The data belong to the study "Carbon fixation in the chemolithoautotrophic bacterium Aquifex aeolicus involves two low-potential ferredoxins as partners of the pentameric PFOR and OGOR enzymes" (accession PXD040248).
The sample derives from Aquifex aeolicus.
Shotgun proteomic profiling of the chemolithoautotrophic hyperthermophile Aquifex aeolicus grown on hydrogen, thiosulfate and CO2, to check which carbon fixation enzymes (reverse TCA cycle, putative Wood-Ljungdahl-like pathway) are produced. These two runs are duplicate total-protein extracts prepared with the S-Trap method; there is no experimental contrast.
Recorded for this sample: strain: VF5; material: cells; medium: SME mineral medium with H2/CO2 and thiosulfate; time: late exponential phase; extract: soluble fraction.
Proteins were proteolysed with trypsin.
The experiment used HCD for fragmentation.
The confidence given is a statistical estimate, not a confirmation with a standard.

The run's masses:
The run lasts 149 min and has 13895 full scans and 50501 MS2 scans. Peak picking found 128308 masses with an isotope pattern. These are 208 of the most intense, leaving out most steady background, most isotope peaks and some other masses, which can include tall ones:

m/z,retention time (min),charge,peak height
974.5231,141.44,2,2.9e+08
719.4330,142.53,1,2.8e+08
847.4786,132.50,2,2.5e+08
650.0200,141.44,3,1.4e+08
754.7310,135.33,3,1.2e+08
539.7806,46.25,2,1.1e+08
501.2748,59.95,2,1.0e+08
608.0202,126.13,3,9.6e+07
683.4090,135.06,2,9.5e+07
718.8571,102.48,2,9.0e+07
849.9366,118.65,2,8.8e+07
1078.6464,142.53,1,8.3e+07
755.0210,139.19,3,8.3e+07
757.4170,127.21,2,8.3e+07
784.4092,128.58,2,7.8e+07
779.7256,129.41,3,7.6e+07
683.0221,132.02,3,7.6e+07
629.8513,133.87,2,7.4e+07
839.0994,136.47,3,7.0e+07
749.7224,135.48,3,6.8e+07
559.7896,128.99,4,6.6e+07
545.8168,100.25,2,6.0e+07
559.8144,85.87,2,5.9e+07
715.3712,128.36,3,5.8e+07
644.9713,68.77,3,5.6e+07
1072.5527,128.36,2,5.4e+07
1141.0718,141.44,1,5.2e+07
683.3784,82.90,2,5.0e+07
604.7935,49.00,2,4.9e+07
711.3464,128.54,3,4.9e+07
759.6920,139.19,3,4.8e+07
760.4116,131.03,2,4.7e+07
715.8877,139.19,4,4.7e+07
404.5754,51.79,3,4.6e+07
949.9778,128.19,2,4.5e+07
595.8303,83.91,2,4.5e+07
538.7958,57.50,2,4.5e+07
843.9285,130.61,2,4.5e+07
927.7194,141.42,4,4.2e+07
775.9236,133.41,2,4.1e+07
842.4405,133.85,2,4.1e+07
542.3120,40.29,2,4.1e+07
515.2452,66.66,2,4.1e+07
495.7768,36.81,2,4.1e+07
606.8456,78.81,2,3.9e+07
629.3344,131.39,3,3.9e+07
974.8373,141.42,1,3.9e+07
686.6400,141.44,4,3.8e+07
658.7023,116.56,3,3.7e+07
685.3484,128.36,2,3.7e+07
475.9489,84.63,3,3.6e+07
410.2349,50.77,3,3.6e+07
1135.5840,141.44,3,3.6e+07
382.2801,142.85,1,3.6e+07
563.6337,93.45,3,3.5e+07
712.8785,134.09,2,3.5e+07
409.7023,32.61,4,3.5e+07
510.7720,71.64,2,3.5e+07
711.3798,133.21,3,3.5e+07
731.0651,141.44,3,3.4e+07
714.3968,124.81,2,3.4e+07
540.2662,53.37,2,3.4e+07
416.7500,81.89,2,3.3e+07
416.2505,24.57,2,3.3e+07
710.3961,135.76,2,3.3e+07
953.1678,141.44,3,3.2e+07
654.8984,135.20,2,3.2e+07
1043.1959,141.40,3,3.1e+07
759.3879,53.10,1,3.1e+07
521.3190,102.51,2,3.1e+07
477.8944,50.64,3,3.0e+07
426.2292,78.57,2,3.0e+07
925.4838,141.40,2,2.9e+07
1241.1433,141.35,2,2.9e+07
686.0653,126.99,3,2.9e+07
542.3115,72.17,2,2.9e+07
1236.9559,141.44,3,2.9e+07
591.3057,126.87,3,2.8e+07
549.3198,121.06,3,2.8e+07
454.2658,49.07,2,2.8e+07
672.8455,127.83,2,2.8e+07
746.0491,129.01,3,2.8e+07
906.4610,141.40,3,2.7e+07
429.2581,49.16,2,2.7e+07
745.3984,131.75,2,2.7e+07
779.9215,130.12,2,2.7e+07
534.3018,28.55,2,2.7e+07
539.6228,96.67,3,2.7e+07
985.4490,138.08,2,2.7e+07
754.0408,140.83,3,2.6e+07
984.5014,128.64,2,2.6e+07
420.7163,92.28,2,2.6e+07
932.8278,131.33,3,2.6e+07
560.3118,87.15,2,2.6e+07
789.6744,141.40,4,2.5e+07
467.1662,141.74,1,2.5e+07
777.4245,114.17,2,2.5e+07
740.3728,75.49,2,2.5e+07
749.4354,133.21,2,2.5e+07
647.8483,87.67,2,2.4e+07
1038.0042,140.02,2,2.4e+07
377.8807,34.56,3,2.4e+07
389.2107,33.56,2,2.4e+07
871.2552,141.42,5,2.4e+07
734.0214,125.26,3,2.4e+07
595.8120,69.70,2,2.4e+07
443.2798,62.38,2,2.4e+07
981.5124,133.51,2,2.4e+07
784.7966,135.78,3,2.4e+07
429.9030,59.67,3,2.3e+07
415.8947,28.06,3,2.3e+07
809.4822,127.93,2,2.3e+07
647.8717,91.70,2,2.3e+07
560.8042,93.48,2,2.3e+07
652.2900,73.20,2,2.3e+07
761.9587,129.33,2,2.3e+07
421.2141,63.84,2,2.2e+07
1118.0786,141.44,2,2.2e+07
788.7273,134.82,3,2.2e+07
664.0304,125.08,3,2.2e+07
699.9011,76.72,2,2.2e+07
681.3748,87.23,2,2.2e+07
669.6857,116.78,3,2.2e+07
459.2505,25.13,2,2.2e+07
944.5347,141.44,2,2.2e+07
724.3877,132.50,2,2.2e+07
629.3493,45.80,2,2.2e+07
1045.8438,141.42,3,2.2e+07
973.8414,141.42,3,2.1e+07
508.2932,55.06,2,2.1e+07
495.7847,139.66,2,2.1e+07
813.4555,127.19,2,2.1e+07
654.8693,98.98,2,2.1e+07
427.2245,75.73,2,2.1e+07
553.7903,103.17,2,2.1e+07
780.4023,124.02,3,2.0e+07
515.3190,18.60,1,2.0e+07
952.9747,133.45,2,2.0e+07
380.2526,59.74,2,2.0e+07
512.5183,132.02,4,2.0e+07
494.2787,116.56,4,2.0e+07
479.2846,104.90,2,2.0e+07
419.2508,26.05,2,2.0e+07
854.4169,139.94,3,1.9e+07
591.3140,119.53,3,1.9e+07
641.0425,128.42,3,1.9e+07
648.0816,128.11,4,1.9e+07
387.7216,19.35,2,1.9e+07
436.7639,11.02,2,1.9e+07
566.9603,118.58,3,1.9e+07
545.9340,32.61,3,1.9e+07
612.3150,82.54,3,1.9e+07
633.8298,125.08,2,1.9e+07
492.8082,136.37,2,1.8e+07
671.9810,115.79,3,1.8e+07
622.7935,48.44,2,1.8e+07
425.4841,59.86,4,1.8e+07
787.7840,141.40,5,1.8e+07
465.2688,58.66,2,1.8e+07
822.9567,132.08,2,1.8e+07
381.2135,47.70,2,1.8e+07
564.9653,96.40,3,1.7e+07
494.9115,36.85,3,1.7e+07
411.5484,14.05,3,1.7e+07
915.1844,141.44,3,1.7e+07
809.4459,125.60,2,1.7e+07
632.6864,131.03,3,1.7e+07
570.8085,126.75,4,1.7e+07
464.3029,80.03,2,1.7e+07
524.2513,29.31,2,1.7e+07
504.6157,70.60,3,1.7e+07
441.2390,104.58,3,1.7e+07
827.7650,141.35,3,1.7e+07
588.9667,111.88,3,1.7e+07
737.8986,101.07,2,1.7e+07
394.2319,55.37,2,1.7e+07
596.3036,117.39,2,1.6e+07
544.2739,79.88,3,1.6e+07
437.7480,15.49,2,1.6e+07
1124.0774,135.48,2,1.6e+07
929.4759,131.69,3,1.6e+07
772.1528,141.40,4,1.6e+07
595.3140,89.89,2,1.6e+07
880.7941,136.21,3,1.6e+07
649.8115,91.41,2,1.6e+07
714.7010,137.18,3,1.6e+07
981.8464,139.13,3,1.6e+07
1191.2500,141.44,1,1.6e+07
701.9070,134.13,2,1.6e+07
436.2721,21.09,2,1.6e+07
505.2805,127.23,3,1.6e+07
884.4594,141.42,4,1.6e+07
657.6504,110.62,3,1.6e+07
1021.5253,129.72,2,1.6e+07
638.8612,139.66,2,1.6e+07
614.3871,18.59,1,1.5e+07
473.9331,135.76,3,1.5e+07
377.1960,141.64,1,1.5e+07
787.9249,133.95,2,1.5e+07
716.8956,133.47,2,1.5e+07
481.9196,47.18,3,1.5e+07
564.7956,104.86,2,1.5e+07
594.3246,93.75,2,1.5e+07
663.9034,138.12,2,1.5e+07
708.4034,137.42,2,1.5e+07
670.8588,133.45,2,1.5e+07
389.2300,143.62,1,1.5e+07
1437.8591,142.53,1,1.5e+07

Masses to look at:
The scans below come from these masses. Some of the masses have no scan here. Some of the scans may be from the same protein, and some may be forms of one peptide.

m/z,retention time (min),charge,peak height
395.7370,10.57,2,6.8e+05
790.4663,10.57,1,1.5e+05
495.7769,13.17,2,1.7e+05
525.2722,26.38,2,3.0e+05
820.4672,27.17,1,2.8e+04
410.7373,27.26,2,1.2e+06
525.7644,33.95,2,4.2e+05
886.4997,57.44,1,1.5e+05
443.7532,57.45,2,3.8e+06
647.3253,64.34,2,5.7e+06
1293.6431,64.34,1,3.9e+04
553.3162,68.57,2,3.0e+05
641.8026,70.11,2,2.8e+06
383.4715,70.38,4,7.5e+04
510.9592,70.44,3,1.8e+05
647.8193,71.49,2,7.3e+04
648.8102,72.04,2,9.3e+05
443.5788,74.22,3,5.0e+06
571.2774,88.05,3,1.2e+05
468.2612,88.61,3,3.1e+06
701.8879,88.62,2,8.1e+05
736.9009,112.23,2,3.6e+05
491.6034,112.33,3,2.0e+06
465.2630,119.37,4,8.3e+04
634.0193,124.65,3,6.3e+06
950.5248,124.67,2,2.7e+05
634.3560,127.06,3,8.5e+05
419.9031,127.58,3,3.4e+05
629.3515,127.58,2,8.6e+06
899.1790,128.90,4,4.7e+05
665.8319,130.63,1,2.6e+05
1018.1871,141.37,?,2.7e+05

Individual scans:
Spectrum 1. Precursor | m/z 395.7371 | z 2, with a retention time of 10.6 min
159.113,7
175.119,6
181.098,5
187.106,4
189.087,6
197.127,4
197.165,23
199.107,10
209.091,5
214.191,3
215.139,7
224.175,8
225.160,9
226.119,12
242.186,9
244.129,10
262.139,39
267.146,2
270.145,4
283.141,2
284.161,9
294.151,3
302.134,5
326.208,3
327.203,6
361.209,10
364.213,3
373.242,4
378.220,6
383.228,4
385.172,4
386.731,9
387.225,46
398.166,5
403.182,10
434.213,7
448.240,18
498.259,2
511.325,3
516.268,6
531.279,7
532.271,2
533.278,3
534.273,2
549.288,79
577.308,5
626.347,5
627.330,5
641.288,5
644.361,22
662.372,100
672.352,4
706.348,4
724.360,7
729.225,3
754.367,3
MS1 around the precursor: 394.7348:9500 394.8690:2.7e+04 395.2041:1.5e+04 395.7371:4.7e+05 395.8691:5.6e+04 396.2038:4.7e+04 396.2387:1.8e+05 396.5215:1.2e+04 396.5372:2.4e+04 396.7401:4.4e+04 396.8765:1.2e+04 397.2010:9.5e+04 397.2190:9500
What it could be:
#1 KLTSVDK [very high, 99%]
From: 3-isopropylmalate dehydrogenase (leuB, O66607)
Fragment matches:
m/z 159.113: internal SV-CO
m/z 187.106: internal SV
m/z 189.087: internal TS
m/z 197.127: internal LT-H2O
m/z 214.191: a2
m/z 215.139: internal LT
m/z 224.175: b2-H2O
m/z 225.160: b2-NH3
m/z 242.186: b2
m/z 244.129: y2-H2O
m/z 262.139: y2
m/z 302.134: internal SVD
m/z 326.208: b3-NH3
m/z 361.209: y3
m/z 386.731: parent-H2O 2+
m/z 387.225: parent-NH3 2+
m/z 403.182: internal TSVD
m/z 448.240: y4
m/z 511.325: b5-H2O
m/z 531.279: y5-H2O
m/z 549.288: y5
m/z 626.347: b6-H2O
m/z 627.330: b6-NH3
m/z 644.361: b6
m/z 662.372: y6

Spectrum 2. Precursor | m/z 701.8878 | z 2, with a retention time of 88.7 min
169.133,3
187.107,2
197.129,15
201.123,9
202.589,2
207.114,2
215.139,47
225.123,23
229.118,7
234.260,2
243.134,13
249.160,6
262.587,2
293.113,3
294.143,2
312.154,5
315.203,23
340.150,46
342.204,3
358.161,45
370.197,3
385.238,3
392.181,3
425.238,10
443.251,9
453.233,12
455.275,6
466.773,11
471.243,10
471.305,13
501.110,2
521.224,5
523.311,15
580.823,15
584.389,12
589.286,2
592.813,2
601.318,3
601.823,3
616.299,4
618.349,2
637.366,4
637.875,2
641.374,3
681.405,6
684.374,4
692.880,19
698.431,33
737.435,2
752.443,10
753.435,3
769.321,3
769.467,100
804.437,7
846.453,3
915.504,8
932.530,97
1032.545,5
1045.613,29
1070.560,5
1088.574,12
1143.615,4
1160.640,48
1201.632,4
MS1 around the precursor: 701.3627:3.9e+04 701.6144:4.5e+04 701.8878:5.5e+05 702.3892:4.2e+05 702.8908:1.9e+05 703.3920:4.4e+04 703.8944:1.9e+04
What it could be:
#1 ELDLYANLRPAK [very high, 99%]
From: 3-isopropylmalate dehydrogenase (leuB, O66607)
Fragment matches:
m/z 201.123: y2-NH3
m/z 215.139: a2
m/z 225.123: b2-H2O
m/z 229.118: internal LD
m/z 243.134: b2
m/z 315.203: y3
m/z 340.150: b3-H2O
m/z 342.204: internal LDL
m/z 358.161: b3
m/z 385.238: y7 2+
m/z 392.181: internal DLY
m/z 443.251: a4
m/z 453.233: b4-H2O
m/z 455.275: internal ANLR
m/z 466.773: y8 2+
m/z 471.243: b4
m/z 471.305: y4
m/z 523.311: y9 2+
m/z 580.823: y10 2+
m/z 584.389: y5
m/z 616.299: b5-H2O
m/z 637.366: y11 2+
m/z 681.405: y6-NH3
m/z 692.880: parent-H2O 2+
m/z 698.431: y6
m/z 752.443: y7-NH3
m/z 769.467: y7
m/z 915.504: y8-NH3
m/z 932.530: y8
m/z 1045.613: y9
m/z 1070.560: b9-H2O
m/z 1088.574: b9
m/z 1143.615: y10-NH3
m/z 1160.640: y10

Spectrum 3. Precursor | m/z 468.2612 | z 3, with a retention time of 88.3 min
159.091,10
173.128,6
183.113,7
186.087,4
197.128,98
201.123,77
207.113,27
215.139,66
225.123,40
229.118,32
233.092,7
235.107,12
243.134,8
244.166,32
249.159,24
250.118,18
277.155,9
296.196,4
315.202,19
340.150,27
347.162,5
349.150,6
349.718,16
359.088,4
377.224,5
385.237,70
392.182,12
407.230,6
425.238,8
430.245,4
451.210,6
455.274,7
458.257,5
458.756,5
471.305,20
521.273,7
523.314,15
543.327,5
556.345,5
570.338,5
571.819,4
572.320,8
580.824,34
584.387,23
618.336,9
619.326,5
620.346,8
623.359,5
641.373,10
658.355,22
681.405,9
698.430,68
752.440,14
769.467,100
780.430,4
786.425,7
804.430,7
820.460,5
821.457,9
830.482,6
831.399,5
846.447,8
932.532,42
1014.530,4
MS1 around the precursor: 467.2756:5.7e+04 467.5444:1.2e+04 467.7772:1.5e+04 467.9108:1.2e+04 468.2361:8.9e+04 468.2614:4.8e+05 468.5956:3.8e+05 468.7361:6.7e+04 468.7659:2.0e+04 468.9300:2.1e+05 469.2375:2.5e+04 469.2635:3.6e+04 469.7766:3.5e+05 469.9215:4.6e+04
The same neutral mass as scan 2, in a different charge state and at about the same time. The peaks in common include scan 2's y4, y5, y6, y7, y7 2+, y8, y9 2+ and y10 2+.
What it could be:
#1 ELDLYANLRPAK [very high, 99%]
From: 3-isopropylmalate dehydrogenase (leuB, O66607)
Fragment matches:
m/z 186.087: internal AN
m/z 201.123: y2-NH3
m/z 207.113: internal YA-CO
m/z 215.139: a2
m/z 225.123: b2-H2O
m/z 229.118: internal LD
m/z 235.107: internal YA
m/z 243.134: b2
m/z 249.159: internal LY-CO
m/z 277.155: internal LY
m/z 315.202: y3
m/z 340.150: b3-H2O
m/z 349.150: internal YAN
m/z 349.718: y6 2+
m/z 385.237: y7 2+
m/z 392.182: internal DLY
m/z 455.274: internal ANLR
m/z 458.257: y8-NH3 2+
m/z 458.756: y8-NH3 2+ isotope
m/z 471.305: y4
m/z 523.314: y9 2+
m/z 571.819: y10-H2O 2+
m/z 580.824: y10 2+
m/z 584.387: y5
m/z 681.405: y6-NH3
m/z 698.430: y6
m/z 752.440: y7-NH3
m/z 769.467: y7
m/z 932.532: y8

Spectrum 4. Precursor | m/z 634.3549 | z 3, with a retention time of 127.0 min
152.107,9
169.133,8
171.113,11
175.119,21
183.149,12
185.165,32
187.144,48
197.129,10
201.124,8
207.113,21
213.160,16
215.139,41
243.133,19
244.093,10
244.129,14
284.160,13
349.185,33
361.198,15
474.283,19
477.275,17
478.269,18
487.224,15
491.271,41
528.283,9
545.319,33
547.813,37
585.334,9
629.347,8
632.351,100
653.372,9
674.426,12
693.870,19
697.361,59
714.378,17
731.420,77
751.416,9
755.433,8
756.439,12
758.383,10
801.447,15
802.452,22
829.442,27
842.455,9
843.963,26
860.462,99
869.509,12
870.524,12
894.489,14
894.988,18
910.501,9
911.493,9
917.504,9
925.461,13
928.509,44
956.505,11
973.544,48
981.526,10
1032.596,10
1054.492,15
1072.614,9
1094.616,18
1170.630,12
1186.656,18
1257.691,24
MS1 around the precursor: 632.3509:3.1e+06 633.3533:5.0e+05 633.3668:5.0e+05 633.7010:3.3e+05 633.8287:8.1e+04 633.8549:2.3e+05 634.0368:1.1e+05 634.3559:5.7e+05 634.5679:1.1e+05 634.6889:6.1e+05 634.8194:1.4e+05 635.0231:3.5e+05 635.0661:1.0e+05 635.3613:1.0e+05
What it could be:
#1 LTSVDKANVLEVSALWR [very high, 99%]
From: 3-isopropylmalate dehydrogenase (leuB, O66607)
Fragment matches:
m/z 175.119: y1
m/z 185.165: internal VL-CO
m/z 187.144: a2
m/z 197.129: b2-H2O
m/z 213.160: internal VL
m/z 215.139: b2
m/z 243.133: internal LE
m/z 244.129: internal DK
m/z 284.160: b3-H2O
m/z 361.198: y2
m/z 474.283: y3
m/z 478.269: y8-H2O 2+
m/z 545.319: y4
m/z 629.347: y11 2+
m/z 632.351: y5
m/z 731.420: y6
m/z 801.447: a8
m/z 829.442: b8
m/z 842.455: y7-H2O
m/z 843.963: y15 2+
m/z 860.462: y7
m/z 894.489: y16 2+
m/z 894.988: y16 2+ isotope
m/z 910.501: b9-H2O
m/z 928.509: b9
m/z 973.544: y8
m/z 1072.614: y9
m/z 1170.630: b11
m/z 1186.656: y10
m/z 1257.691: y11

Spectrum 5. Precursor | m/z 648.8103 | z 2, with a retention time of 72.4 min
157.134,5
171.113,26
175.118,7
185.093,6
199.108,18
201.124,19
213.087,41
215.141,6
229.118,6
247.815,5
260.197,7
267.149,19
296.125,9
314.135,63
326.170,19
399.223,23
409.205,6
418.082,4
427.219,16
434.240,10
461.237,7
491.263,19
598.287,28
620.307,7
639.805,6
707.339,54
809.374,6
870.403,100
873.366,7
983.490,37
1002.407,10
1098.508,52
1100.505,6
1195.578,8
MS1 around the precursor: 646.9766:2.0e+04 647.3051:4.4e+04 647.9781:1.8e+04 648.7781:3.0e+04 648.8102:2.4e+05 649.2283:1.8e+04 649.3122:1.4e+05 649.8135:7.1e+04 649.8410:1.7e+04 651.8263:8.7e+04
What it could be:
#1 TPDIYSEGC[+71.0371]IK [high, 90%]
From: 3-isopropylmalate dehydrogenase (leuB, O66607)
Fragment matches:
m/z 171.113: a2
m/z 185.093: internal PD-CO
m/z 199.108: b2
m/z 201.124: internal DI-CO
m/z 213.087: internal PD
m/z 229.118: internal DI
m/z 260.197: y2
m/z 296.125: b3-H2O
m/z 314.135: b3
m/z 326.170: internal PDI
m/z 399.223: a4
m/z 409.205: b4-H2O
m/z 427.219: b4
m/z 434.240: y3
m/z 491.263: y4
m/z 598.287: y10 2+
m/z 620.307: y5
m/z 639.805: parent-H2O 2+
m/z 707.339: y6
m/z 870.403: y7
m/z 983.490: y8
m/z 1098.508: y9

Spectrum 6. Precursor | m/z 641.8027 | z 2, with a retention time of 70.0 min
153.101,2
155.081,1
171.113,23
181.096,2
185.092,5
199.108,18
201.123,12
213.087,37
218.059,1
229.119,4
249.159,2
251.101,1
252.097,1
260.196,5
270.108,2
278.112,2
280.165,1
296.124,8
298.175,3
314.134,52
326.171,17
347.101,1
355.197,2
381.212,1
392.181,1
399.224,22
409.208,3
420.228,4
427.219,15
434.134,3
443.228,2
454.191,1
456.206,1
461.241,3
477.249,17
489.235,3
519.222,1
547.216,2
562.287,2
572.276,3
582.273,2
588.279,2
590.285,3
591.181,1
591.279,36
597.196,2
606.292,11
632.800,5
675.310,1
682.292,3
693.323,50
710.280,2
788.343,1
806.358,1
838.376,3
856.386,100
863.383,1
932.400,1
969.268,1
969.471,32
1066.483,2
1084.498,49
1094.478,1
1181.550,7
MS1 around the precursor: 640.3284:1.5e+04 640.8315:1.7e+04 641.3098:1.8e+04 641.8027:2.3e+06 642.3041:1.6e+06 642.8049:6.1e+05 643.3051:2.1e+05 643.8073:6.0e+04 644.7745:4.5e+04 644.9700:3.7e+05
Relative to scan 5, this peptide measures about 14.02 Da lighter. Shared peaks include scan 5's b2, b3, b4 and y2. Shifted by that mass: that scan's y3 to 420.228, y4 to 477.249, y5 to 606.292, y6 to 693.323, y7 to 856.386.
What it could be:
#1 TPDIYSEGC[+57.0215]IK [very high, 99%]
From: 3-isopropylmalate dehydrogenase (leuB, O66607)
Fragment matches:
m/z 171.113: a2
m/z 181.096: b2-H2O
m/z 185.092: internal PD-CO
m/z 199.108: b2
m/z 201.123: internal DI-CO
m/z 213.087: internal PD
m/z 218.059: internal GC[+57.0215]
m/z 229.119: internal DI
m/z 251.101: internal YS
m/z 260.196: y2
m/z 296.124: b3-H2O
m/z 314.134: b3
m/z 326.171: internal PDI
m/z 347.101: internal EGC[+57.0215]
m/z 392.181: internal DIY
m/z 399.224: a4
m/z 409.208: b4-H2O
m/z 420.228: y3
m/z 427.219: b4
m/z 434.134: internal SEGC[+57.0215]
m/z 477.249: y4
m/z 489.235: internal PDIY
m/z 562.287: a5
m/z 572.276: b5-H2O
m/z 582.273: y10-H2O 2+
m/z 588.279: y5-H2O
m/z 590.285: b5
m/z 591.279: y10 2+
m/z 606.292: y5
m/z 632.800: parent-H2O 2+
m/z 675.310: y6-H2O
m/z 693.323: y6
m/z 788.343: b7-H2O
m/z 806.358: b7
m/z 838.376: y7-H2O
m/z 856.386: y7
m/z 863.383: b8
m/z 969.471: y8
m/z 1066.483: y9-H2O
m/z 1084.498: y9
m/z 1181.550: y10

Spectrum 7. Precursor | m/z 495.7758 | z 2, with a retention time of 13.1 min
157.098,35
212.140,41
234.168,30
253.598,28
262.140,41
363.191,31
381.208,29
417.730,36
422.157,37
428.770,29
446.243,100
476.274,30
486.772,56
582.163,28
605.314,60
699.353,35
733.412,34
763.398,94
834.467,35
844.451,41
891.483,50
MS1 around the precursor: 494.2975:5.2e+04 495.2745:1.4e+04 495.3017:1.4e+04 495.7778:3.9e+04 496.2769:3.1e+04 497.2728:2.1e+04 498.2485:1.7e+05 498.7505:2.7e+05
What it could be:
#1 VGTKEITDK [very high, 99%]
From: 3-isopropylmalate dehydrogenase (leuB, O66607)
Fragment matches:
m/z 157.098: b2
m/z 262.140: y2
m/z 363.191: y3
m/z 417.730: y7 2+
m/z 446.243: y8 2+
m/z 476.274: y4
m/z 486.772: parent-H2O 2+
m/z 605.314: y5
m/z 733.412: y6
m/z 834.467: y7
m/z 844.451: b8
m/z 891.483: y8

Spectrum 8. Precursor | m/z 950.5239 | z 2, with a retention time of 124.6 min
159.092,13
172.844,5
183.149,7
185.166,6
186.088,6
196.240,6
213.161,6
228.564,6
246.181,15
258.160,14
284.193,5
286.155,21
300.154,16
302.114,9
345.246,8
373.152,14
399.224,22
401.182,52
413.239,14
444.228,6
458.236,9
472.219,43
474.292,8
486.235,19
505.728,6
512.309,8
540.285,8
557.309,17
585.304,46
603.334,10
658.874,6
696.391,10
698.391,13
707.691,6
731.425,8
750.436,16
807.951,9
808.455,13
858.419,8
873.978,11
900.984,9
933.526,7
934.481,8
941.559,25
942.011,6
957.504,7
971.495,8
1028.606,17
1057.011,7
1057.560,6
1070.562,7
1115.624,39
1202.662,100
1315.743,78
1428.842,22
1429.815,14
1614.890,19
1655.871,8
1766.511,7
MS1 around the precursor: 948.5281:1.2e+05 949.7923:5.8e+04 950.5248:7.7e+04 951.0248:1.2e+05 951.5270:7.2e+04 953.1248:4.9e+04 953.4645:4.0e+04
What it could be:
#1 VWDALISSSPLKEEVVK [very high, 99%]
From: 3-isopropylmalate dehydrogenase (leuB, O66607)
Fragment matches:
m/z 159.092: Imm-W
m/z 246.181: y2
m/z 258.160: a2
m/z 286.155: b2
m/z 300.154: internal DAL
m/z 302.114: internal WD
m/z 345.246: y3
m/z 373.152: internal WDA
m/z 401.182: b3
m/z 413.239: internal DALI
m/z 472.219: b4
m/z 474.292: y4
m/z 486.235: internal WDAL
m/z 557.309: a5
m/z 585.304: b5
m/z 603.334: y5
m/z 696.391: internal PLKEEV
m/z 698.391: b6
m/z 731.425: y6
m/z 750.436: y14 2+
m/z 807.951: y15 2+
m/z 808.455: y15 2+ isotope
m/z 900.984: y16 2+
m/z 941.559: y8
m/z 942.011: parent-NH3 2+
m/z 1028.606: y9
m/z 1115.624: y10
m/z 1202.662: y11
m/z 1315.743: y12
m/z 1428.842: y13
m/z 1614.890: y15

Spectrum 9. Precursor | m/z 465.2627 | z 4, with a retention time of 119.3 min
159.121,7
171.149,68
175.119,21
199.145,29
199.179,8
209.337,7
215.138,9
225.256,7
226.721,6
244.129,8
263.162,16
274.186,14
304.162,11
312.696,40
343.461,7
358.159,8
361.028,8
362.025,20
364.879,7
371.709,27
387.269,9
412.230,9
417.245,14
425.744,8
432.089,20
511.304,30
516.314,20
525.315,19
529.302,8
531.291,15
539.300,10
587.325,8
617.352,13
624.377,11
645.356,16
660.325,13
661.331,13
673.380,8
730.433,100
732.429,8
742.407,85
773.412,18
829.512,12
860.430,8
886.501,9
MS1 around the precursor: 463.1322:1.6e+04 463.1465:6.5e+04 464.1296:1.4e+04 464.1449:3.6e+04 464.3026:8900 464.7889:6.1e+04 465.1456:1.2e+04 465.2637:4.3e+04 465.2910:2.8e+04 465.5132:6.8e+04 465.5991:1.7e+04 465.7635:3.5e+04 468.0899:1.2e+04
What it could be:
#1 VGTKEITDKILENLER [high, 90%]
From: 3-isopropylmalate dehydrogenase (leuB, O66607)
Fragment matches:
m/z 175.119: y1
m/z 304.162: y2
m/z 417.245: y3
m/z 531.291: y4
m/z 660.325: y5
m/z 773.412: y6
m/z 886.501: y7

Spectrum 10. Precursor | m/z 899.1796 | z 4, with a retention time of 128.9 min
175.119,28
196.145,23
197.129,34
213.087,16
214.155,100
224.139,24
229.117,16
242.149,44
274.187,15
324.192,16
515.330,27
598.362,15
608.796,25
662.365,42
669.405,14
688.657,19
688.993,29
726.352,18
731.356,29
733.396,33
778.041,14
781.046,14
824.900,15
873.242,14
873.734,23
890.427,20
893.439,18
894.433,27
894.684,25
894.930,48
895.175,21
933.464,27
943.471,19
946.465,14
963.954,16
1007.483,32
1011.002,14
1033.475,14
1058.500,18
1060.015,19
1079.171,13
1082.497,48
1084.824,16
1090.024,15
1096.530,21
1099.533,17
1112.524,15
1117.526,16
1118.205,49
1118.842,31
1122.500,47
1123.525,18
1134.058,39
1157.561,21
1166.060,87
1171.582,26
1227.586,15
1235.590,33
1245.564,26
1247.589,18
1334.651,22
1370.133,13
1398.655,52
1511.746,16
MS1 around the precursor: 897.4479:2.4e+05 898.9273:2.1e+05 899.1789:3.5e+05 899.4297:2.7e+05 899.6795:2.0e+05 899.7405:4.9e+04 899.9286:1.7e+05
What it could be:
#1 QIVEEEKENYPDVELEHLYIDNC[+57.0215]AM[+15.9949]QLVR with an M+1 precursor [very high, 99%]
From: 3-isopropylmalate dehydrogenase (leuB, O66607)
Fragment matches:
m/z 175.119: y1
m/z 213.087: internal PD
m/z 214.155: a2
m/z 224.139: b2-H2O
m/z 229.117: internal VE
m/z 242.149: b2
m/z 274.187: y2
m/z 324.192: b3-NH3
m/z 515.330: y4
m/z 662.365: y5
m/z 669.405: y6-CH4SO
m/z 733.396: y6
m/z 824.900: y13 2+
m/z 893.439: y7
m/z 894.433: parent-H2O 4+
m/z 894.684: parent-NH3 4+
m/z 894.930: parent-NH3 4+ isotope
m/z 895.175: parent-NH3 4+ 2nd isotope
m/z 943.471: y8-CH4SO
m/z 963.954: b16-H2O 2+
m/z 1007.483: y8
m/z 1058.500: y9-CH4SO
m/z 1060.015: y17 2+
m/z 1082.497: b9-NH3
m/z 1084.824: y26 3+
m/z 1099.533: b9
m/z 1117.526: y18 2+
m/z 1122.500: y9
m/z 1134.058: y19-CH4SO 2+
m/z 1157.561: y19-NH3 2+
m/z 1166.060: y19 2+
m/z 1171.582: y10-CH4SO
m/z 1227.586: b20-NH3 2+
m/z 1235.590: y10
m/z 1245.564: b10-NH3
m/z 1247.589: y20 2+
m/z 1334.651: y11-CH4SO
m/z 1398.655: y11
m/z 1511.746: y12

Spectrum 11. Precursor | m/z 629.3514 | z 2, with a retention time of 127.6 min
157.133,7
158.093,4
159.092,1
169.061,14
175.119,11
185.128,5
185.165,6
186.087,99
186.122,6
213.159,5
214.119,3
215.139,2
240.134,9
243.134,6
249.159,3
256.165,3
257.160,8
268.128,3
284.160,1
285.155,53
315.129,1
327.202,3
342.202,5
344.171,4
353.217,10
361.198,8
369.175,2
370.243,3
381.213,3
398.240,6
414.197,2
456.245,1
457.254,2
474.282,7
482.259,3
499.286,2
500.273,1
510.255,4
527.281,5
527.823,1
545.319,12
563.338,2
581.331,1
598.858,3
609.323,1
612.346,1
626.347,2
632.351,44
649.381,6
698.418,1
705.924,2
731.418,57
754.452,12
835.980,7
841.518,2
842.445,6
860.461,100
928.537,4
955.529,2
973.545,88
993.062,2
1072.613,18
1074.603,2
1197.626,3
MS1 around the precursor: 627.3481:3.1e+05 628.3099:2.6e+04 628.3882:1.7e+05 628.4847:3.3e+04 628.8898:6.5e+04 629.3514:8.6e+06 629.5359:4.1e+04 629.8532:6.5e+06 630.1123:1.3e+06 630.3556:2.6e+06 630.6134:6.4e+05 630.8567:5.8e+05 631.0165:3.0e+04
Compared with scan 4, the neutral mass is about 643.35 Da lighter. Shared peaks include that scan's y2, y3, y4, y5, y6, y7, y8 and y9. Shifted by that mass: scan 4's b8 to 186.087 (b2 here), b9 to 285.155 (b3 here), b11 to 527.281 (b5 here).
What it could be:
#1 ANVLEVSALWR [very high, 99%]
From: 3-isopropylmalate dehydrogenase (leuB, O66607)
Fragment matches:
m/z 157.133: internal AL-CO
m/z 158.093: a2
m/z 159.092: Imm-W
m/z 169.061: b2-NH3
m/z 175.119: y1
m/z 185.128: internal AL
m/z 185.165: internal VL-CO
m/z 186.087: b2
m/z 186.122: internal NV-CO
m/z 213.159: internal VL
m/z 214.119: internal NV
m/z 215.139: internal LE-CO
m/z 243.134: internal LE
m/z 257.160: a3
m/z 268.128: b3-NH3
m/z 285.155: b3
m/z 327.202: internal NVL
m/z 342.202: internal VLE
m/z 344.171: y2-NH3
m/z 361.198: y2
m/z 370.243: a4
m/z 381.213: b4-NH3
m/z 398.240: b4
m/z 456.245: internal NVLE
m/z 457.254: y3-NH3
m/z 474.282: y3
m/z 499.286: a5
m/z 510.255: b5-NH3
m/z 527.281: b5
m/z 545.319: y4
m/z 609.323: b6-NH3
m/z 626.347: b6
m/z 632.351: y5
m/z 731.418: y6
m/z 842.445: y7-H2O
m/z 860.461: y7
m/z 955.529: y8-H2O
m/z 973.545: y8
m/z 1072.613: y9

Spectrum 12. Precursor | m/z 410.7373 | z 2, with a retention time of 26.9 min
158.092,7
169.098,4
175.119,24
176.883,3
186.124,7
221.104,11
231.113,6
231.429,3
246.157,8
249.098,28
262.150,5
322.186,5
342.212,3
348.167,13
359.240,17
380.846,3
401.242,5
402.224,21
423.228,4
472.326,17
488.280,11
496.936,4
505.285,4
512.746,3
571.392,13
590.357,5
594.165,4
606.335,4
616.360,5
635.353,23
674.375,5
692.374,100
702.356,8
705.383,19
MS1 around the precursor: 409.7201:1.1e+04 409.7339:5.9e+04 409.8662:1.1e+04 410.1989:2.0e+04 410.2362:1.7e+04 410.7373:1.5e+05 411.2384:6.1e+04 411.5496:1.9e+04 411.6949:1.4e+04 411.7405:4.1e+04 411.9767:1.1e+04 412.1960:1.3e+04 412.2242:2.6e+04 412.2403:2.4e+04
What it could be:
#1 KGFEIAR [very high, 99%]
From: 3-isopropylmalate dehydrogenase (leuB, O66607)
Fragment matches:
m/z 158.092: y1-NH3
m/z 169.098: b2-NH3
m/z 175.119: y1
m/z 186.124: b2
m/z 246.157: y2
m/z 342.212: y3-NH3
m/z 359.240: y3
m/z 402.224: parent-NH3 2+
m/z 488.280: y4
m/z 635.353: y5
m/z 692.374: y6

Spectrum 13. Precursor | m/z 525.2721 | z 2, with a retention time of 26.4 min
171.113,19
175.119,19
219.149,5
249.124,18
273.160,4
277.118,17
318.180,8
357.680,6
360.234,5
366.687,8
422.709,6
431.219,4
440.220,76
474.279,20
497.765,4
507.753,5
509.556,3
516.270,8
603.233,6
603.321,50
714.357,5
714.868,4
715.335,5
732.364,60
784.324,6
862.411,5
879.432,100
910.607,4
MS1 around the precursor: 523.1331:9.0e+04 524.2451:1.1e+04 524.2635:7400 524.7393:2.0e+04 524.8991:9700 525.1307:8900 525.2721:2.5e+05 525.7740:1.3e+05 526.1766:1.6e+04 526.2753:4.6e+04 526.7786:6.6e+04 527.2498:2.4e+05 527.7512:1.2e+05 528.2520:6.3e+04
What it could be:
#1 GIFEENGKR [very high, 99%]
From: 3-isopropylmalate dehydrogenase (leuB, O66607)
Fragment matches:
m/z 171.113: b2
m/z 175.119: y1
m/z 249.124: internal FE-CO
m/z 277.118: internal FE
m/z 318.180: b3
m/z 357.680: y6-H2O 2+
m/z 360.234: y3
m/z 366.687: y6 2+
m/z 431.219: y7-H2O 2+
m/z 440.220: y7 2+
m/z 474.279: y4
m/z 516.270: parent-H2O 2+
m/z 603.321: y5
m/z 714.357: y6-H2O
m/z 715.335: y6-NH3
m/z 732.364: y6
m/z 862.411: y7-NH3
m/z 879.432: y7

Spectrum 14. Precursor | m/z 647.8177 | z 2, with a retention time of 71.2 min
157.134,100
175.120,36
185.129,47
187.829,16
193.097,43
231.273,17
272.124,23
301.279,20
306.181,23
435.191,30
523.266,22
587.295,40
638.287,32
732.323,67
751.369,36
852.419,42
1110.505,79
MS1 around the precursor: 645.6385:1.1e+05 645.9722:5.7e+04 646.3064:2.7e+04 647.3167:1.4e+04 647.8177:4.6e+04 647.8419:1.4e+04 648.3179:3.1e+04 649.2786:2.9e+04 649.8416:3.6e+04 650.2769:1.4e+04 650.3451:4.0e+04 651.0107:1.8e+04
What it could be:
#1 AIEETLN[+0.9840]QGYR [very high, 98%]
From: 3-isopropylmalate dehydrogenase (leuB, O66607)
Fragment matches:
m/z 157.134: a2
m/z 175.120: y1
m/z 185.129: b2
m/z 523.266: y4
m/z 638.287: y5
m/z 751.369: y6
m/z 852.419: y7
m/z 1110.505: y9

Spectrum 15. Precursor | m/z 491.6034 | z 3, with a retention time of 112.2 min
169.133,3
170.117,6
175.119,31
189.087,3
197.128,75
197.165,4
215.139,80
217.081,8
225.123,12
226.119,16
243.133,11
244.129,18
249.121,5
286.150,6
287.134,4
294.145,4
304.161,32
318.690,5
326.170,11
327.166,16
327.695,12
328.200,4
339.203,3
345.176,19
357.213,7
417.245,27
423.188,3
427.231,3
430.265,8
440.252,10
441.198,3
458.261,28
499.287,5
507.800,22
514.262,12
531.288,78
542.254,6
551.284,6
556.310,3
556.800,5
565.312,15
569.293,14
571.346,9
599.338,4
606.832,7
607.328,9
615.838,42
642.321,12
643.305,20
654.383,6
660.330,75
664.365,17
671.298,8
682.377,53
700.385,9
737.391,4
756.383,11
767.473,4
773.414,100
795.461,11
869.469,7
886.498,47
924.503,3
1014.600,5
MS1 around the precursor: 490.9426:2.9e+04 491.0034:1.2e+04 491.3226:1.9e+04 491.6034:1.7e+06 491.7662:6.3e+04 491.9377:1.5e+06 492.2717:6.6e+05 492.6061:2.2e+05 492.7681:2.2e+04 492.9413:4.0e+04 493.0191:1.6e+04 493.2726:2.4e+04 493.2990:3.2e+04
Compared with scan 9, the neutral mass is about 385.23 Da lighter. Recurring here: scan 9's y1, y2, y3, y4, y5, y6 and y7.
What it could be:
#1 EITDKILENLER [very high, 99%]
From: 3-isopropylmalate dehydrogenase (leuB, O66607)
Fragment matches:
m/z 175.119: y1
m/z 189.087: internal TD-CO
m/z 215.139: a2
m/z 217.081: internal TD
m/z 225.123: b2-H2O
m/z 243.133: b2
m/z 244.129: internal DK
m/z 286.150: y2-H2O
m/z 287.134: y2-NH3
m/z 304.161: y2
m/z 326.170: b3-H2O
m/z 327.166: internal TDK-H2O
m/z 345.176: internal TDK
m/z 357.213: internal DKI
m/z 417.245: y3
m/z 441.198: b4-H2O
m/z 458.261: internal ITDK
m/z 499.287: y8-NH3 2+
m/z 507.800: y8 2+
m/z 514.262: y4-NH3
m/z 531.288: y4
m/z 556.310: y9-H2O 2+
m/z 556.800: y9-NH3 2+
m/z 565.312: y9 2+
m/z 569.293: b5-H2O
m/z 606.832: y10-H2O 2+
m/z 607.328: y10-NH3 2+
m/z 615.838: y10 2+
m/z 642.321: y5-H2O
m/z 643.305: y5-NH3
m/z 660.330: y5
m/z 682.377: b6-H2O
m/z 700.385: b6
m/z 756.383: y6-NH3
m/z 773.414: y6
m/z 795.461: b7-H2O
m/z 869.469: y7-NH3
m/z 886.498: y7
m/z 924.503: b8-H2O
m/z 1014.600: y8

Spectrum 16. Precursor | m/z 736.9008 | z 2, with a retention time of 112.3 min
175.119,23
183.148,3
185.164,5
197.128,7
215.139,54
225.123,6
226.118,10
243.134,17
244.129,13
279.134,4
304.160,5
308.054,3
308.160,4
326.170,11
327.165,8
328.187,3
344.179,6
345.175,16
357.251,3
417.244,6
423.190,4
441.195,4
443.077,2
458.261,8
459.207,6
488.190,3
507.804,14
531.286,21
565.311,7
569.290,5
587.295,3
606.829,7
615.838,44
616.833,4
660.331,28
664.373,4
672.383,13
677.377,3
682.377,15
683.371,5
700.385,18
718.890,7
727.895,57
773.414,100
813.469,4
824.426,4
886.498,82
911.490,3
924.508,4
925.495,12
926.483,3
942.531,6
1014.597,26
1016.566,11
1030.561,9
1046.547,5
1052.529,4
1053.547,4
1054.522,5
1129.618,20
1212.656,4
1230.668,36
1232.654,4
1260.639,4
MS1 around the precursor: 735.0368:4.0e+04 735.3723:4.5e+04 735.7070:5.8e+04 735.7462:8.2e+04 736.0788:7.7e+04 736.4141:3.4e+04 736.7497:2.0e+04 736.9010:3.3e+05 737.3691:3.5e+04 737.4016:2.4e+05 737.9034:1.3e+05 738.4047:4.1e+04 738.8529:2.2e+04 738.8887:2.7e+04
Same neutral mass as scan 15, in a different charge state and at about the same time. Recurring here: scan 15's y4, y5, y6, y7, y8, y8 2+, y9 2+ and y10 2+.
What it could be:
#1 EITDKILENLER [very high, 99%]
From: 3-isopropylmalate dehydrogenase (leuB, O66607)
Fragment matches:
m/z 175.119: y1
m/z 215.139: a2
m/z 225.123: b2-H2O
m/z 243.134: b2
m/z 244.129: internal DK
m/z 304.160: y2
m/z 326.170: b3-H2O
m/z 327.165: internal TDK-H2O
m/z 344.179: b3
m/z 345.175: internal TDK
m/z 417.244: y3
m/z 441.195: b4-H2O
m/z 458.261: internal ITDK
m/z 459.207: b4
m/z 507.804: y8 2+
m/z 531.286: y4
m/z 565.311: y9 2+
m/z 569.290: b5-H2O
m/z 587.295: b5
m/z 606.829: y10-H2O 2+
m/z 615.838: y10 2+
m/z 660.331: y5
m/z 672.383: y11 2+
m/z 682.377: b6-H2O
m/z 683.371: b6-NH3
m/z 700.385: b6
m/z 727.895: parent-H2O 2+
m/z 773.414: y6
m/z 813.469: b7
m/z 886.498: y7
m/z 924.508: b8-H2O
m/z 925.495: b8-NH3
m/z 1014.597: y8
m/z 1129.618: y9
m/z 1212.656: y10-H2O
m/z 1230.668: y10

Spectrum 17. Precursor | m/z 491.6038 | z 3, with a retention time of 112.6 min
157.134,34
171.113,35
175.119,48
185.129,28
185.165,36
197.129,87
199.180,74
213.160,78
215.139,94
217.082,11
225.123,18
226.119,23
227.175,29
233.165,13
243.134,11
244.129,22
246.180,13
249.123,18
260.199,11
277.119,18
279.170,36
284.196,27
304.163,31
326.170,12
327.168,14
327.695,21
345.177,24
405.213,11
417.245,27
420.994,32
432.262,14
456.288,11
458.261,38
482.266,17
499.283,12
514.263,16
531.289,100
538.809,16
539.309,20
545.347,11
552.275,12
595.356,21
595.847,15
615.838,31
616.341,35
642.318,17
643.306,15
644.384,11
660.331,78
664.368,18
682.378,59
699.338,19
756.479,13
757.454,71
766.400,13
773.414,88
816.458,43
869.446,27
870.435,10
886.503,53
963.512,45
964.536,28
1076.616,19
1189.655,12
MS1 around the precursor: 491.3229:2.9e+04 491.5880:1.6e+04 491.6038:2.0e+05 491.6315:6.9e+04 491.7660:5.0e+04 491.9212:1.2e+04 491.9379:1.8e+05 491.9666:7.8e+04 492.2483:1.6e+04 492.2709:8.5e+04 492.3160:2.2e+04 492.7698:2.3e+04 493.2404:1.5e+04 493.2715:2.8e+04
The same precursor as scan 15 and at about the same time. The peaks in common include scan 15's y1, y2, y3, y4, y5, y6, y7 and y10 2+.
What it could be:
#1 EITDKILENLER [very high, 99%]
From: 3-isopropylmalate dehydrogenase (leuB, O66607)
Fragment matches:
m/z 175.119: y1
m/z 215.139: a2
m/z 225.123: b2-H2O
m/z 243.134: b2
m/z 304.163: y2
m/z 326.170: b3-H2O
m/z 327.168: internal TDK-H2O
m/z 345.177: internal TDK
m/z 417.245: y3
m/z 458.261: internal ITDK
m/z 499.283: y8-NH3 2+
m/z 514.263: y4-NH3
m/z 531.289: y4
m/z 615.838: y10 2+
m/z 616.341: y10 2+ isotope
m/z 642.318: y5-H2O
m/z 643.306: y5-NH3
m/z 660.331: y5
m/z 682.378: b6-H2O
m/z 773.414: y6
m/z 886.503: y7

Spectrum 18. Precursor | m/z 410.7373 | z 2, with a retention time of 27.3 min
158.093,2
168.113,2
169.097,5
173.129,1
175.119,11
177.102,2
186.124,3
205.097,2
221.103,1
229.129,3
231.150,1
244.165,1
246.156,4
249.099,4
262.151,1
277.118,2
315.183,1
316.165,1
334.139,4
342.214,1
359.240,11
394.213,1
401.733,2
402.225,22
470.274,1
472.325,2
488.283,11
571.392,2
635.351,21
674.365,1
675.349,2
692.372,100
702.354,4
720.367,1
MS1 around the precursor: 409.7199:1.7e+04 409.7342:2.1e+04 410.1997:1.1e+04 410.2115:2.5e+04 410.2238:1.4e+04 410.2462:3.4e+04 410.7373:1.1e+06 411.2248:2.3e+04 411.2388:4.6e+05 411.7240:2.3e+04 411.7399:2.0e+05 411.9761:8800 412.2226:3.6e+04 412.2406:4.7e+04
Same precursor as scan 12 and at about the same time. Shared peaks include that scan's b2, y1, y2, y3, y4, y5 and y6.
What it could be:
#1 KGFEIAR [very high, 99%]
From: 3-isopropylmalate dehydrogenase (leuB, O66607)
Fragment matches:
m/z 158.093: y1-NH3
m/z 168.113: b2-H2O
m/z 169.097: b2-NH3
m/z 175.119: y1
m/z 177.102: internal GF-CO
m/z 186.124: b2
m/z 205.097: internal GF
m/z 229.129: y2-NH3
m/z 246.156: y2
m/z 277.118: internal FE
m/z 315.183: b3-H2O
m/z 316.165: b3-NH3
m/z 334.139: internal GFE
m/z 342.214: y3-NH3
m/z 359.240: y3
m/z 401.733: parent-H2O 2+
m/z 402.225: parent-NH3 2+
m/z 470.274: y4-H2O
m/z 488.283: y4
m/z 635.351: y5
m/z 674.365: y6-H2O
m/z 675.349: y6-NH3
m/z 692.372: y6

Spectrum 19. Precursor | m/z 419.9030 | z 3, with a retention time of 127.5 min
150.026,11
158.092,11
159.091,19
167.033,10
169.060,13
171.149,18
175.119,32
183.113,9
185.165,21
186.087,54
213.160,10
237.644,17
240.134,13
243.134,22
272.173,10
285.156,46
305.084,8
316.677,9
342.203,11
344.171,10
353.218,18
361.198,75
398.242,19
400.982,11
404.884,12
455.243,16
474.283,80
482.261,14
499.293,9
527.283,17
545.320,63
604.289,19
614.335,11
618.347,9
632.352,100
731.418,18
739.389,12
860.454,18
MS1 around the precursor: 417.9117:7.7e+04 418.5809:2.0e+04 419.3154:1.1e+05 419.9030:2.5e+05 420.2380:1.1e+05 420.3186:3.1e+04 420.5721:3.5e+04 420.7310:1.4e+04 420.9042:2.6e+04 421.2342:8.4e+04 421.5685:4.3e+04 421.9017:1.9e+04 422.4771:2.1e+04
Same neutral mass as scan 11, in a different charge state and at about the same time. Recurring here: that scan's b5, y1, y2, y3, y4, y5, y6 and y7.
What it could be:
#1 ANVLEVSALWR [very high, 99%]
From: 3-isopropylmalate dehydrogenase (leuB, O66607)
Fragment matches:
m/z 158.092: a2
m/z 159.091: Imm-W
m/z 169.060: b2-NH3
m/z 175.119: y1
m/z 185.165: internal VL-CO
m/z 186.087: b2
m/z 213.160: internal VL
m/z 237.644: y3 2+
m/z 243.134: internal LE
m/z 285.156: b3
m/z 316.677: y5 2+
m/z 342.203: internal VLE
m/z 344.171: y2-NH3
m/z 361.198: y2
m/z 398.242: b4
m/z 474.283: y3
m/z 527.283: b5
m/z 545.320: y4
m/z 614.335: y5-H2O
m/z 632.352: y5
m/z 731.418: y6
m/z 860.454: y7

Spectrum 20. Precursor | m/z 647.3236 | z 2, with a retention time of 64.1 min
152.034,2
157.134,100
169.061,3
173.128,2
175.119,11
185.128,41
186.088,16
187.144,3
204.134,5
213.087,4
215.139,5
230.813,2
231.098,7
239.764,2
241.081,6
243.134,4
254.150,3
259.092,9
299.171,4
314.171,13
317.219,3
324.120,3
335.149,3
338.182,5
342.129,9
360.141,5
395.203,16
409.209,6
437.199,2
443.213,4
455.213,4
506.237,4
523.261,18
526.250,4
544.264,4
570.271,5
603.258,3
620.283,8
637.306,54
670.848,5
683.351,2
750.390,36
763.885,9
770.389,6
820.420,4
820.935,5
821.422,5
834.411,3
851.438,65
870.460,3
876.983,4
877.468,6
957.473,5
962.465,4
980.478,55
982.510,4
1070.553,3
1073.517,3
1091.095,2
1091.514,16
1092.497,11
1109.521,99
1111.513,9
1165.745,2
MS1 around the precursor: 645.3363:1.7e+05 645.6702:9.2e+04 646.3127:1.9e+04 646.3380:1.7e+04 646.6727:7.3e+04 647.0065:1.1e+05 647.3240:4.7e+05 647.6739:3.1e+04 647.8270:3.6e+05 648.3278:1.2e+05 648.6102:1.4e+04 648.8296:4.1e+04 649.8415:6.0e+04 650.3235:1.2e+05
Against scan 14, this peptide measures about 0.99 Da lighter. Recurring here: scan 14's b2, y1 and y4. Shifted by that mass: scan 14's y5 to 637.306, y6 to 750.390, y7 to 851.438, y9 to 1109.521.
What it could be:
#1 AIEETLNQGYR [very high, 99%]
From: 3-isopropylmalate dehydrogenase (leuB, O66607)
Fragment matches:
m/z 157.134: a2
m/z 175.119: y1
m/z 185.128: b2
m/z 186.088: internal QG
m/z 187.144: internal TL-CO
m/z 213.087: internal ET-H2O
m/z 215.139: internal TL
m/z 231.098: internal ET
m/z 241.081: internal EE-H2O
m/z 243.134: internal IE
m/z 259.092: internal EE
m/z 314.171: b3
m/z 338.182: y2
m/z 342.129: internal EET-H2O
m/z 360.141: internal EET
m/z 395.203: y3
m/z 443.213: b4
m/z 506.237: y4-NH3
m/z 523.261: y4
m/z 526.250: b5-H2O
m/z 544.264: b5
m/z 620.283: y5-NH3
m/z 637.306: y5
m/z 750.390: y6
m/z 834.411: y7-NH3
m/z 851.438: y7
m/z 962.465: y8-H2O
m/z 980.478: y8
m/z 1091.514: y9-H2O
m/z 1092.497: y9-NH3
m/z 1109.521: y9

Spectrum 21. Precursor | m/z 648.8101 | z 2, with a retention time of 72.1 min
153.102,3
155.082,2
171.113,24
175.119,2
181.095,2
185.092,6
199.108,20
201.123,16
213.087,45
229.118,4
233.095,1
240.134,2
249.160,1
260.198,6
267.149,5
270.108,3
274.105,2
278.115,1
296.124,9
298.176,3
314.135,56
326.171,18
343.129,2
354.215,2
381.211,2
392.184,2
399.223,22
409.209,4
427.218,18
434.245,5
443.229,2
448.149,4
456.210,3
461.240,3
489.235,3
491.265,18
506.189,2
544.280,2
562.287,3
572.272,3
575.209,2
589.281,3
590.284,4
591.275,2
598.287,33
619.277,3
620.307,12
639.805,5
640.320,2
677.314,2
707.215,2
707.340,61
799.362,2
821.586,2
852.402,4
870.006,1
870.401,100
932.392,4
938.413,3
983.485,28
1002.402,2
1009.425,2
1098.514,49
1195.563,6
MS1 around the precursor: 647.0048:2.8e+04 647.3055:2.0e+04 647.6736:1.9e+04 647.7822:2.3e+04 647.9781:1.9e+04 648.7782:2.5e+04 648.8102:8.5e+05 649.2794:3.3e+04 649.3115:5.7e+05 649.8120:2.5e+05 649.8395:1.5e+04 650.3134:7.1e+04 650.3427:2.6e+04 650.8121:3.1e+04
Same precursor as scan 5 and at about the same time. The peaks in common include that scan's y3, y4, y5, y6, y7, y8, y9 and y10 2+.
What it could be:
#1 TPDIYSEGC[+71.0371]IK [high, 90%]
From: 3-isopropylmalate dehydrogenase (leuB, O66607)
Fragment matches:
m/z 171.113: a2
m/z 181.095: b2-H2O
m/z 185.092: internal PD-CO
m/z 199.108: b2
m/z 201.123: internal DI-CO
m/z 213.087: internal PD
m/z 229.118: internal DI
m/z 260.198: y2
m/z 274.105: internal SEG
m/z 296.124: b3-H2O
m/z 314.135: b3
m/z 326.171: internal PDI
m/z 392.184: internal DIY
m/z 399.223: a4
m/z 409.209: b4-H2O
m/z 427.218: b4
m/z 434.245: y3
m/z 448.149: internal SEGC[+71.0371]
m/z 489.235: internal PDIY
m/z 491.265: y4
m/z 562.287: a5
m/z 572.272: b5-H2O
m/z 589.281: y10-H2O 2+
m/z 590.284: b5
m/z 598.287: y10 2+
m/z 620.307: y5
m/z 639.805: parent-H2O 2+
m/z 677.314: b6
m/z 707.340: y6
m/z 870.401: y7
m/z 983.485: y8
m/z 1098.514: y9
m/z 1195.563: y10

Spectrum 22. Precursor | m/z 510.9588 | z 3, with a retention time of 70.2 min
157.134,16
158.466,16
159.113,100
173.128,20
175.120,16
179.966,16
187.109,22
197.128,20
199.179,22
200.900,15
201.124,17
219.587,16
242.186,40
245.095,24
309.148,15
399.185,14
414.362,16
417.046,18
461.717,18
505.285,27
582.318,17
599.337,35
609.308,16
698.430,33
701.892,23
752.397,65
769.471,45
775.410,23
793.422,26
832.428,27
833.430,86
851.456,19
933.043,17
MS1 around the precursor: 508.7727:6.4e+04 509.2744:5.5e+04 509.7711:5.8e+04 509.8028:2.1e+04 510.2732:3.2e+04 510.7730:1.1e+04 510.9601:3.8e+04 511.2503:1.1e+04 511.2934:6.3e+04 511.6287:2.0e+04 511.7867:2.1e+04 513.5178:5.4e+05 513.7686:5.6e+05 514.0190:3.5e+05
Against scan 2, this peptide measures about 128.09 Da heavier. The peaks in common include that scan's y6 and y7. Shifted by that mass: scan 2's b4 to 599.337 (b5 here).
What it could be:
#1 KELDLYANLRPAK [high, 90%]
From: 3-isopropylmalate dehydrogenase (leuB, O66607)
Fragment matches:
m/z 201.124: y2-NH3
m/z 505.285: parent-NH3 3+
m/z 582.318: b5-NH3
m/z 599.337: b5
m/z 698.430: y6
m/z 701.892: y12 2+
m/z 769.471: y7
m/z 833.430: b7

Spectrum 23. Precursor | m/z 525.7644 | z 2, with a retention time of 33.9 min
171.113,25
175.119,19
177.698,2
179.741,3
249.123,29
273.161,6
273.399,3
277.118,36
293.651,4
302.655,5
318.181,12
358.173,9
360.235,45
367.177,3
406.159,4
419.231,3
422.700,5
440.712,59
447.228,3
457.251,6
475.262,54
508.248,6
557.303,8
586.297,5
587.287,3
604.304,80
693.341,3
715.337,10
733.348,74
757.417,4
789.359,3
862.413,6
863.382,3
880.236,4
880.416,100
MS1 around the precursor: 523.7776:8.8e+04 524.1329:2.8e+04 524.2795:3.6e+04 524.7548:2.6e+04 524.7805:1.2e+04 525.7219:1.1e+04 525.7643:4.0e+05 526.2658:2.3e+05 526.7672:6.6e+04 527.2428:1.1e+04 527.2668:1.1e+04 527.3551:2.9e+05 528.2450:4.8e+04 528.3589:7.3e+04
Compared with scan 13, this peptide measures about 0.98 Da heavier. Recurring here: that scan's b2, b3, y1 and y3. Moved by the same mass, divided by the ion's charge: that scan's y4 to 475.262, y5 to 604.304, y6 to 733.348, y6 2+ to 367.177, y7 to 880.416.
What it could be:
#1 GIFEEN[+0.9840]GKR [very high, 99%]
From: 3-isopropylmalate dehydrogenase (leuB, O66607)
Fragment matches:
m/z 171.113: b2
m/z 175.119: y1
m/z 249.123: internal FE-CO
m/z 277.118: internal FE
m/z 293.651: y5-H2O 2+
m/z 302.655: y5 2+
m/z 318.181: b3
m/z 358.173: y6-H2O 2+
m/z 360.235: y3
m/z 367.177: y6 2+
m/z 406.159: internal FEE
m/z 419.231: a4
m/z 440.712: y7 2+
m/z 447.228: b4
m/z 457.251: y4-H2O
m/z 475.262: y4
m/z 586.297: y5-H2O
m/z 604.304: y5
m/z 715.337: y6-H2O
m/z 733.348: y6
m/z 862.413: y7-H2O
m/z 863.382: y7-NH3
m/z 880.416: y7

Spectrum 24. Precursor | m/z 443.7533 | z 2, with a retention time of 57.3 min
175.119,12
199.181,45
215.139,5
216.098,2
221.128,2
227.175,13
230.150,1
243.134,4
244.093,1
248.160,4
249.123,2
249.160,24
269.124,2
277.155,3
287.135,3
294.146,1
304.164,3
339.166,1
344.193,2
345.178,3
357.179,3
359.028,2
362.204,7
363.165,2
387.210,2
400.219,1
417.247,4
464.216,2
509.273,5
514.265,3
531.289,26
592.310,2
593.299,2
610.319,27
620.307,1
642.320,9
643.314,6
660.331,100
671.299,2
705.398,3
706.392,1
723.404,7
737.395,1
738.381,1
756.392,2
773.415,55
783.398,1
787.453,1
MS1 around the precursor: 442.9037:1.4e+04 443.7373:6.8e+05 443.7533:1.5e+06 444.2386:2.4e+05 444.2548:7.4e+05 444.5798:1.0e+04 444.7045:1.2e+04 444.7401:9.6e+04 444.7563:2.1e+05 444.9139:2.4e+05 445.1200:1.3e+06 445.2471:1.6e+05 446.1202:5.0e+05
Relative to scan 16, the neutral mass is about 586.29 Da lighter. The peaks in common include scan 16's y1, y2, y3, y4, y5 and y6. Shifted by that mass: scan 16's b7 to 227.175 (b2 here).
What it could be:
#1 ILENLER [very high, 98%]
From: 3-isopropylmalate dehydrogenase (leuB, O66607)
Fragment matches:
m/z 175.119: y1
m/z 199.181: a2
m/z 215.139: internal LE-CO
m/z 216.098: internal EN-CO
m/z 227.175: b2
m/z 243.134: internal LE
m/z 244.093: internal EN
m/z 287.135: y2-NH3
m/z 304.164: y2
m/z 339.166: internal LEN-H2O
m/z 357.179: internal LEN
m/z 387.210: y6 2+
m/z 400.219: y3-NH3
m/z 417.247: y3
m/z 514.265: y4-NH3
m/z 531.289: y4
m/z 642.320: y5-H2O
m/z 660.331: y5
m/z 756.392: y6-NH3
m/z 773.415: y6

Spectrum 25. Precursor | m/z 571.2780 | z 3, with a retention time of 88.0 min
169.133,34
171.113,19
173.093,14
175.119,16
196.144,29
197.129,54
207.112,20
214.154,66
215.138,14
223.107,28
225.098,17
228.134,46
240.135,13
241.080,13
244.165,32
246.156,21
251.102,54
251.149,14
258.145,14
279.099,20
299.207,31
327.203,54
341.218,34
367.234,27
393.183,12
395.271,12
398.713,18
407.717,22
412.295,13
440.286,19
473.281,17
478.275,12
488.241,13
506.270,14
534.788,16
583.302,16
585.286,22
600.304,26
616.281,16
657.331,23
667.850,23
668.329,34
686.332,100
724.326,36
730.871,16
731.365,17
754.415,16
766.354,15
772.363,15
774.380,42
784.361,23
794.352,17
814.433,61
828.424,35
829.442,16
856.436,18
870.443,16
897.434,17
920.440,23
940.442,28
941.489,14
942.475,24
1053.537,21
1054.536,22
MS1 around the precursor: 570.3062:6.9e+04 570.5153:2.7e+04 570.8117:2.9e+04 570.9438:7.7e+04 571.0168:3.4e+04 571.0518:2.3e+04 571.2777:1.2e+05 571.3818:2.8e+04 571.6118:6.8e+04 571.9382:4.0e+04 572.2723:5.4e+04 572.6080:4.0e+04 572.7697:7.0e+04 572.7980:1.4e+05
What it could be:
#1 YSFNMDKAHDLIEK with an M+1 precursor [high, 90%]
From: 3-isopropylmalate dehydrogenase (leuB, O66607)
Fragment matches:
m/z 223.107: a2
m/z 251.102: b2
m/z 258.145: y2-H2O
m/z 534.788: y9 2+
m/z 600.304: y10 2+
m/z 657.331: y11 2+
m/z 730.871: y12 2+
m/z 754.415: y6
m/z 774.380: y13 2+

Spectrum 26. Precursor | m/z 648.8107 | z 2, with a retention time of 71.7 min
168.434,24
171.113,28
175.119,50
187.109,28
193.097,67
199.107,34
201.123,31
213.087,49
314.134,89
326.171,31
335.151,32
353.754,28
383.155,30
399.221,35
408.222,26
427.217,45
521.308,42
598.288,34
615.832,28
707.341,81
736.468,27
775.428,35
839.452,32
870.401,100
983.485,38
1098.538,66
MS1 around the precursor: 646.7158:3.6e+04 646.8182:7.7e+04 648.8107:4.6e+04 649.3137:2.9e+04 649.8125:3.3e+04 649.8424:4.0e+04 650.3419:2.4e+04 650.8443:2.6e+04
Compared with scan 6, this peptide measures about 14.02 Da heavier. Recurring here: scan 6's b2, b3 and b4. Shifted by that mass, divided by the ion's charge: that scan's y6 to 707.341, y7 to 870.401, y8 to 983.485, y10 2+ to 598.288.
What it could be:
#1 TPDIYSE[+14.0157]GC[+57.0215]IK [moderate, 80%]
#2 another sequence or form [very low, 20%]
From: 3-isopropylmalate dehydrogenase (leuB, O66607), if the peptide is right
Fragment matches:
m/z 171.113: a2
m/z 199.107: b2
m/z 213.087: internal PD
m/z 314.134: b3
m/z 326.171: internal PDI
m/z 399.221: a4
m/z 427.217: b4
m/z 598.288: y10 2+
m/z 707.341: y6
m/z 870.401: y7
m/z 983.485: y8

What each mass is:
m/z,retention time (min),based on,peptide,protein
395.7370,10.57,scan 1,KLTSVDK,leuB
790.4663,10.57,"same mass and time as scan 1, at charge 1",KLTSVDK,leuB
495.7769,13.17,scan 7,VGTKEITDK,leuB
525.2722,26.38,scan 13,GIFEENGKR,leuB
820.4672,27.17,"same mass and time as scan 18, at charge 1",KGFEIAR,leuB
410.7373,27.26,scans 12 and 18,KGFEIAR,leuB
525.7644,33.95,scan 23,GIFEEN[+0.9840]GKR,leuB
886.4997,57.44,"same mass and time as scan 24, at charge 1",ILENLER,leuB
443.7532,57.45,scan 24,ILENLER,leuB
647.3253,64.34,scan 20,AIEETLNQGYR,leuB
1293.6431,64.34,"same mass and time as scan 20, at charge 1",AIEETLNQGYR,leuB
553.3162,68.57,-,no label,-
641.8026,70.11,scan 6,TPDIYSEGC[+57.0215]IK,leuB
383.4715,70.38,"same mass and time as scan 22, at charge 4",KELDLYANLRPAK,leuB
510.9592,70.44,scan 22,KELDLYANLRPAK,leuB
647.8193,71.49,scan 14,AIEETLN[+0.9840]QGYR,leuB
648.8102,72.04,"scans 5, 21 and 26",TPDIYSEGC[+71.0371]IK,leuB
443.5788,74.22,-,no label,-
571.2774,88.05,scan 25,YSFNMDKAHDLIEK with an M+1 precursor,leuB
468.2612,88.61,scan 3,ELDLYANLRPAK,leuB
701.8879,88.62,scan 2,ELDLYANLRPAK,leuB
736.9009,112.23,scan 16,EITDKILENLER,leuB
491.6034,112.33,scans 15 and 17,EITDKILENLER,leuB
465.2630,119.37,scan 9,VGTKEITDKILENLER,leuB
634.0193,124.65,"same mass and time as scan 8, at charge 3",VWDALISSSPLKEEVVK,leuB
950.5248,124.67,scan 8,VWDALISSSPLKEEVVK,leuB
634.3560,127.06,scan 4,LTSVDKANVLEVSALWR,leuB
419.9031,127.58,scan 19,ANVLEVSALWR,leuB
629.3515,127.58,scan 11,ANVLEVSALWR,leuB
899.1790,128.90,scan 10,QIVEEEKENYPDVELEHLYIDNC[+57.0215]AM[+15.9949]QLVR with an M+1 precursor,leuB
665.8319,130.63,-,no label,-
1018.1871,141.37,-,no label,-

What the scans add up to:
- Scans 1, 2, 3, 4, 5, 6, 7, 8, 9, 10, 11, 12, 13, 14, 15, 16, 17, 18, 19, 20, 21, 22, 23, 24 and 25: 16 peptides of 3-isopropylmalate dehydrogenase (leuB, O66607). These scans cover residues 98-127, 148-156, 175-181, 186-232 and 307-358 of its 364 residues. Scan 26 may belong here too.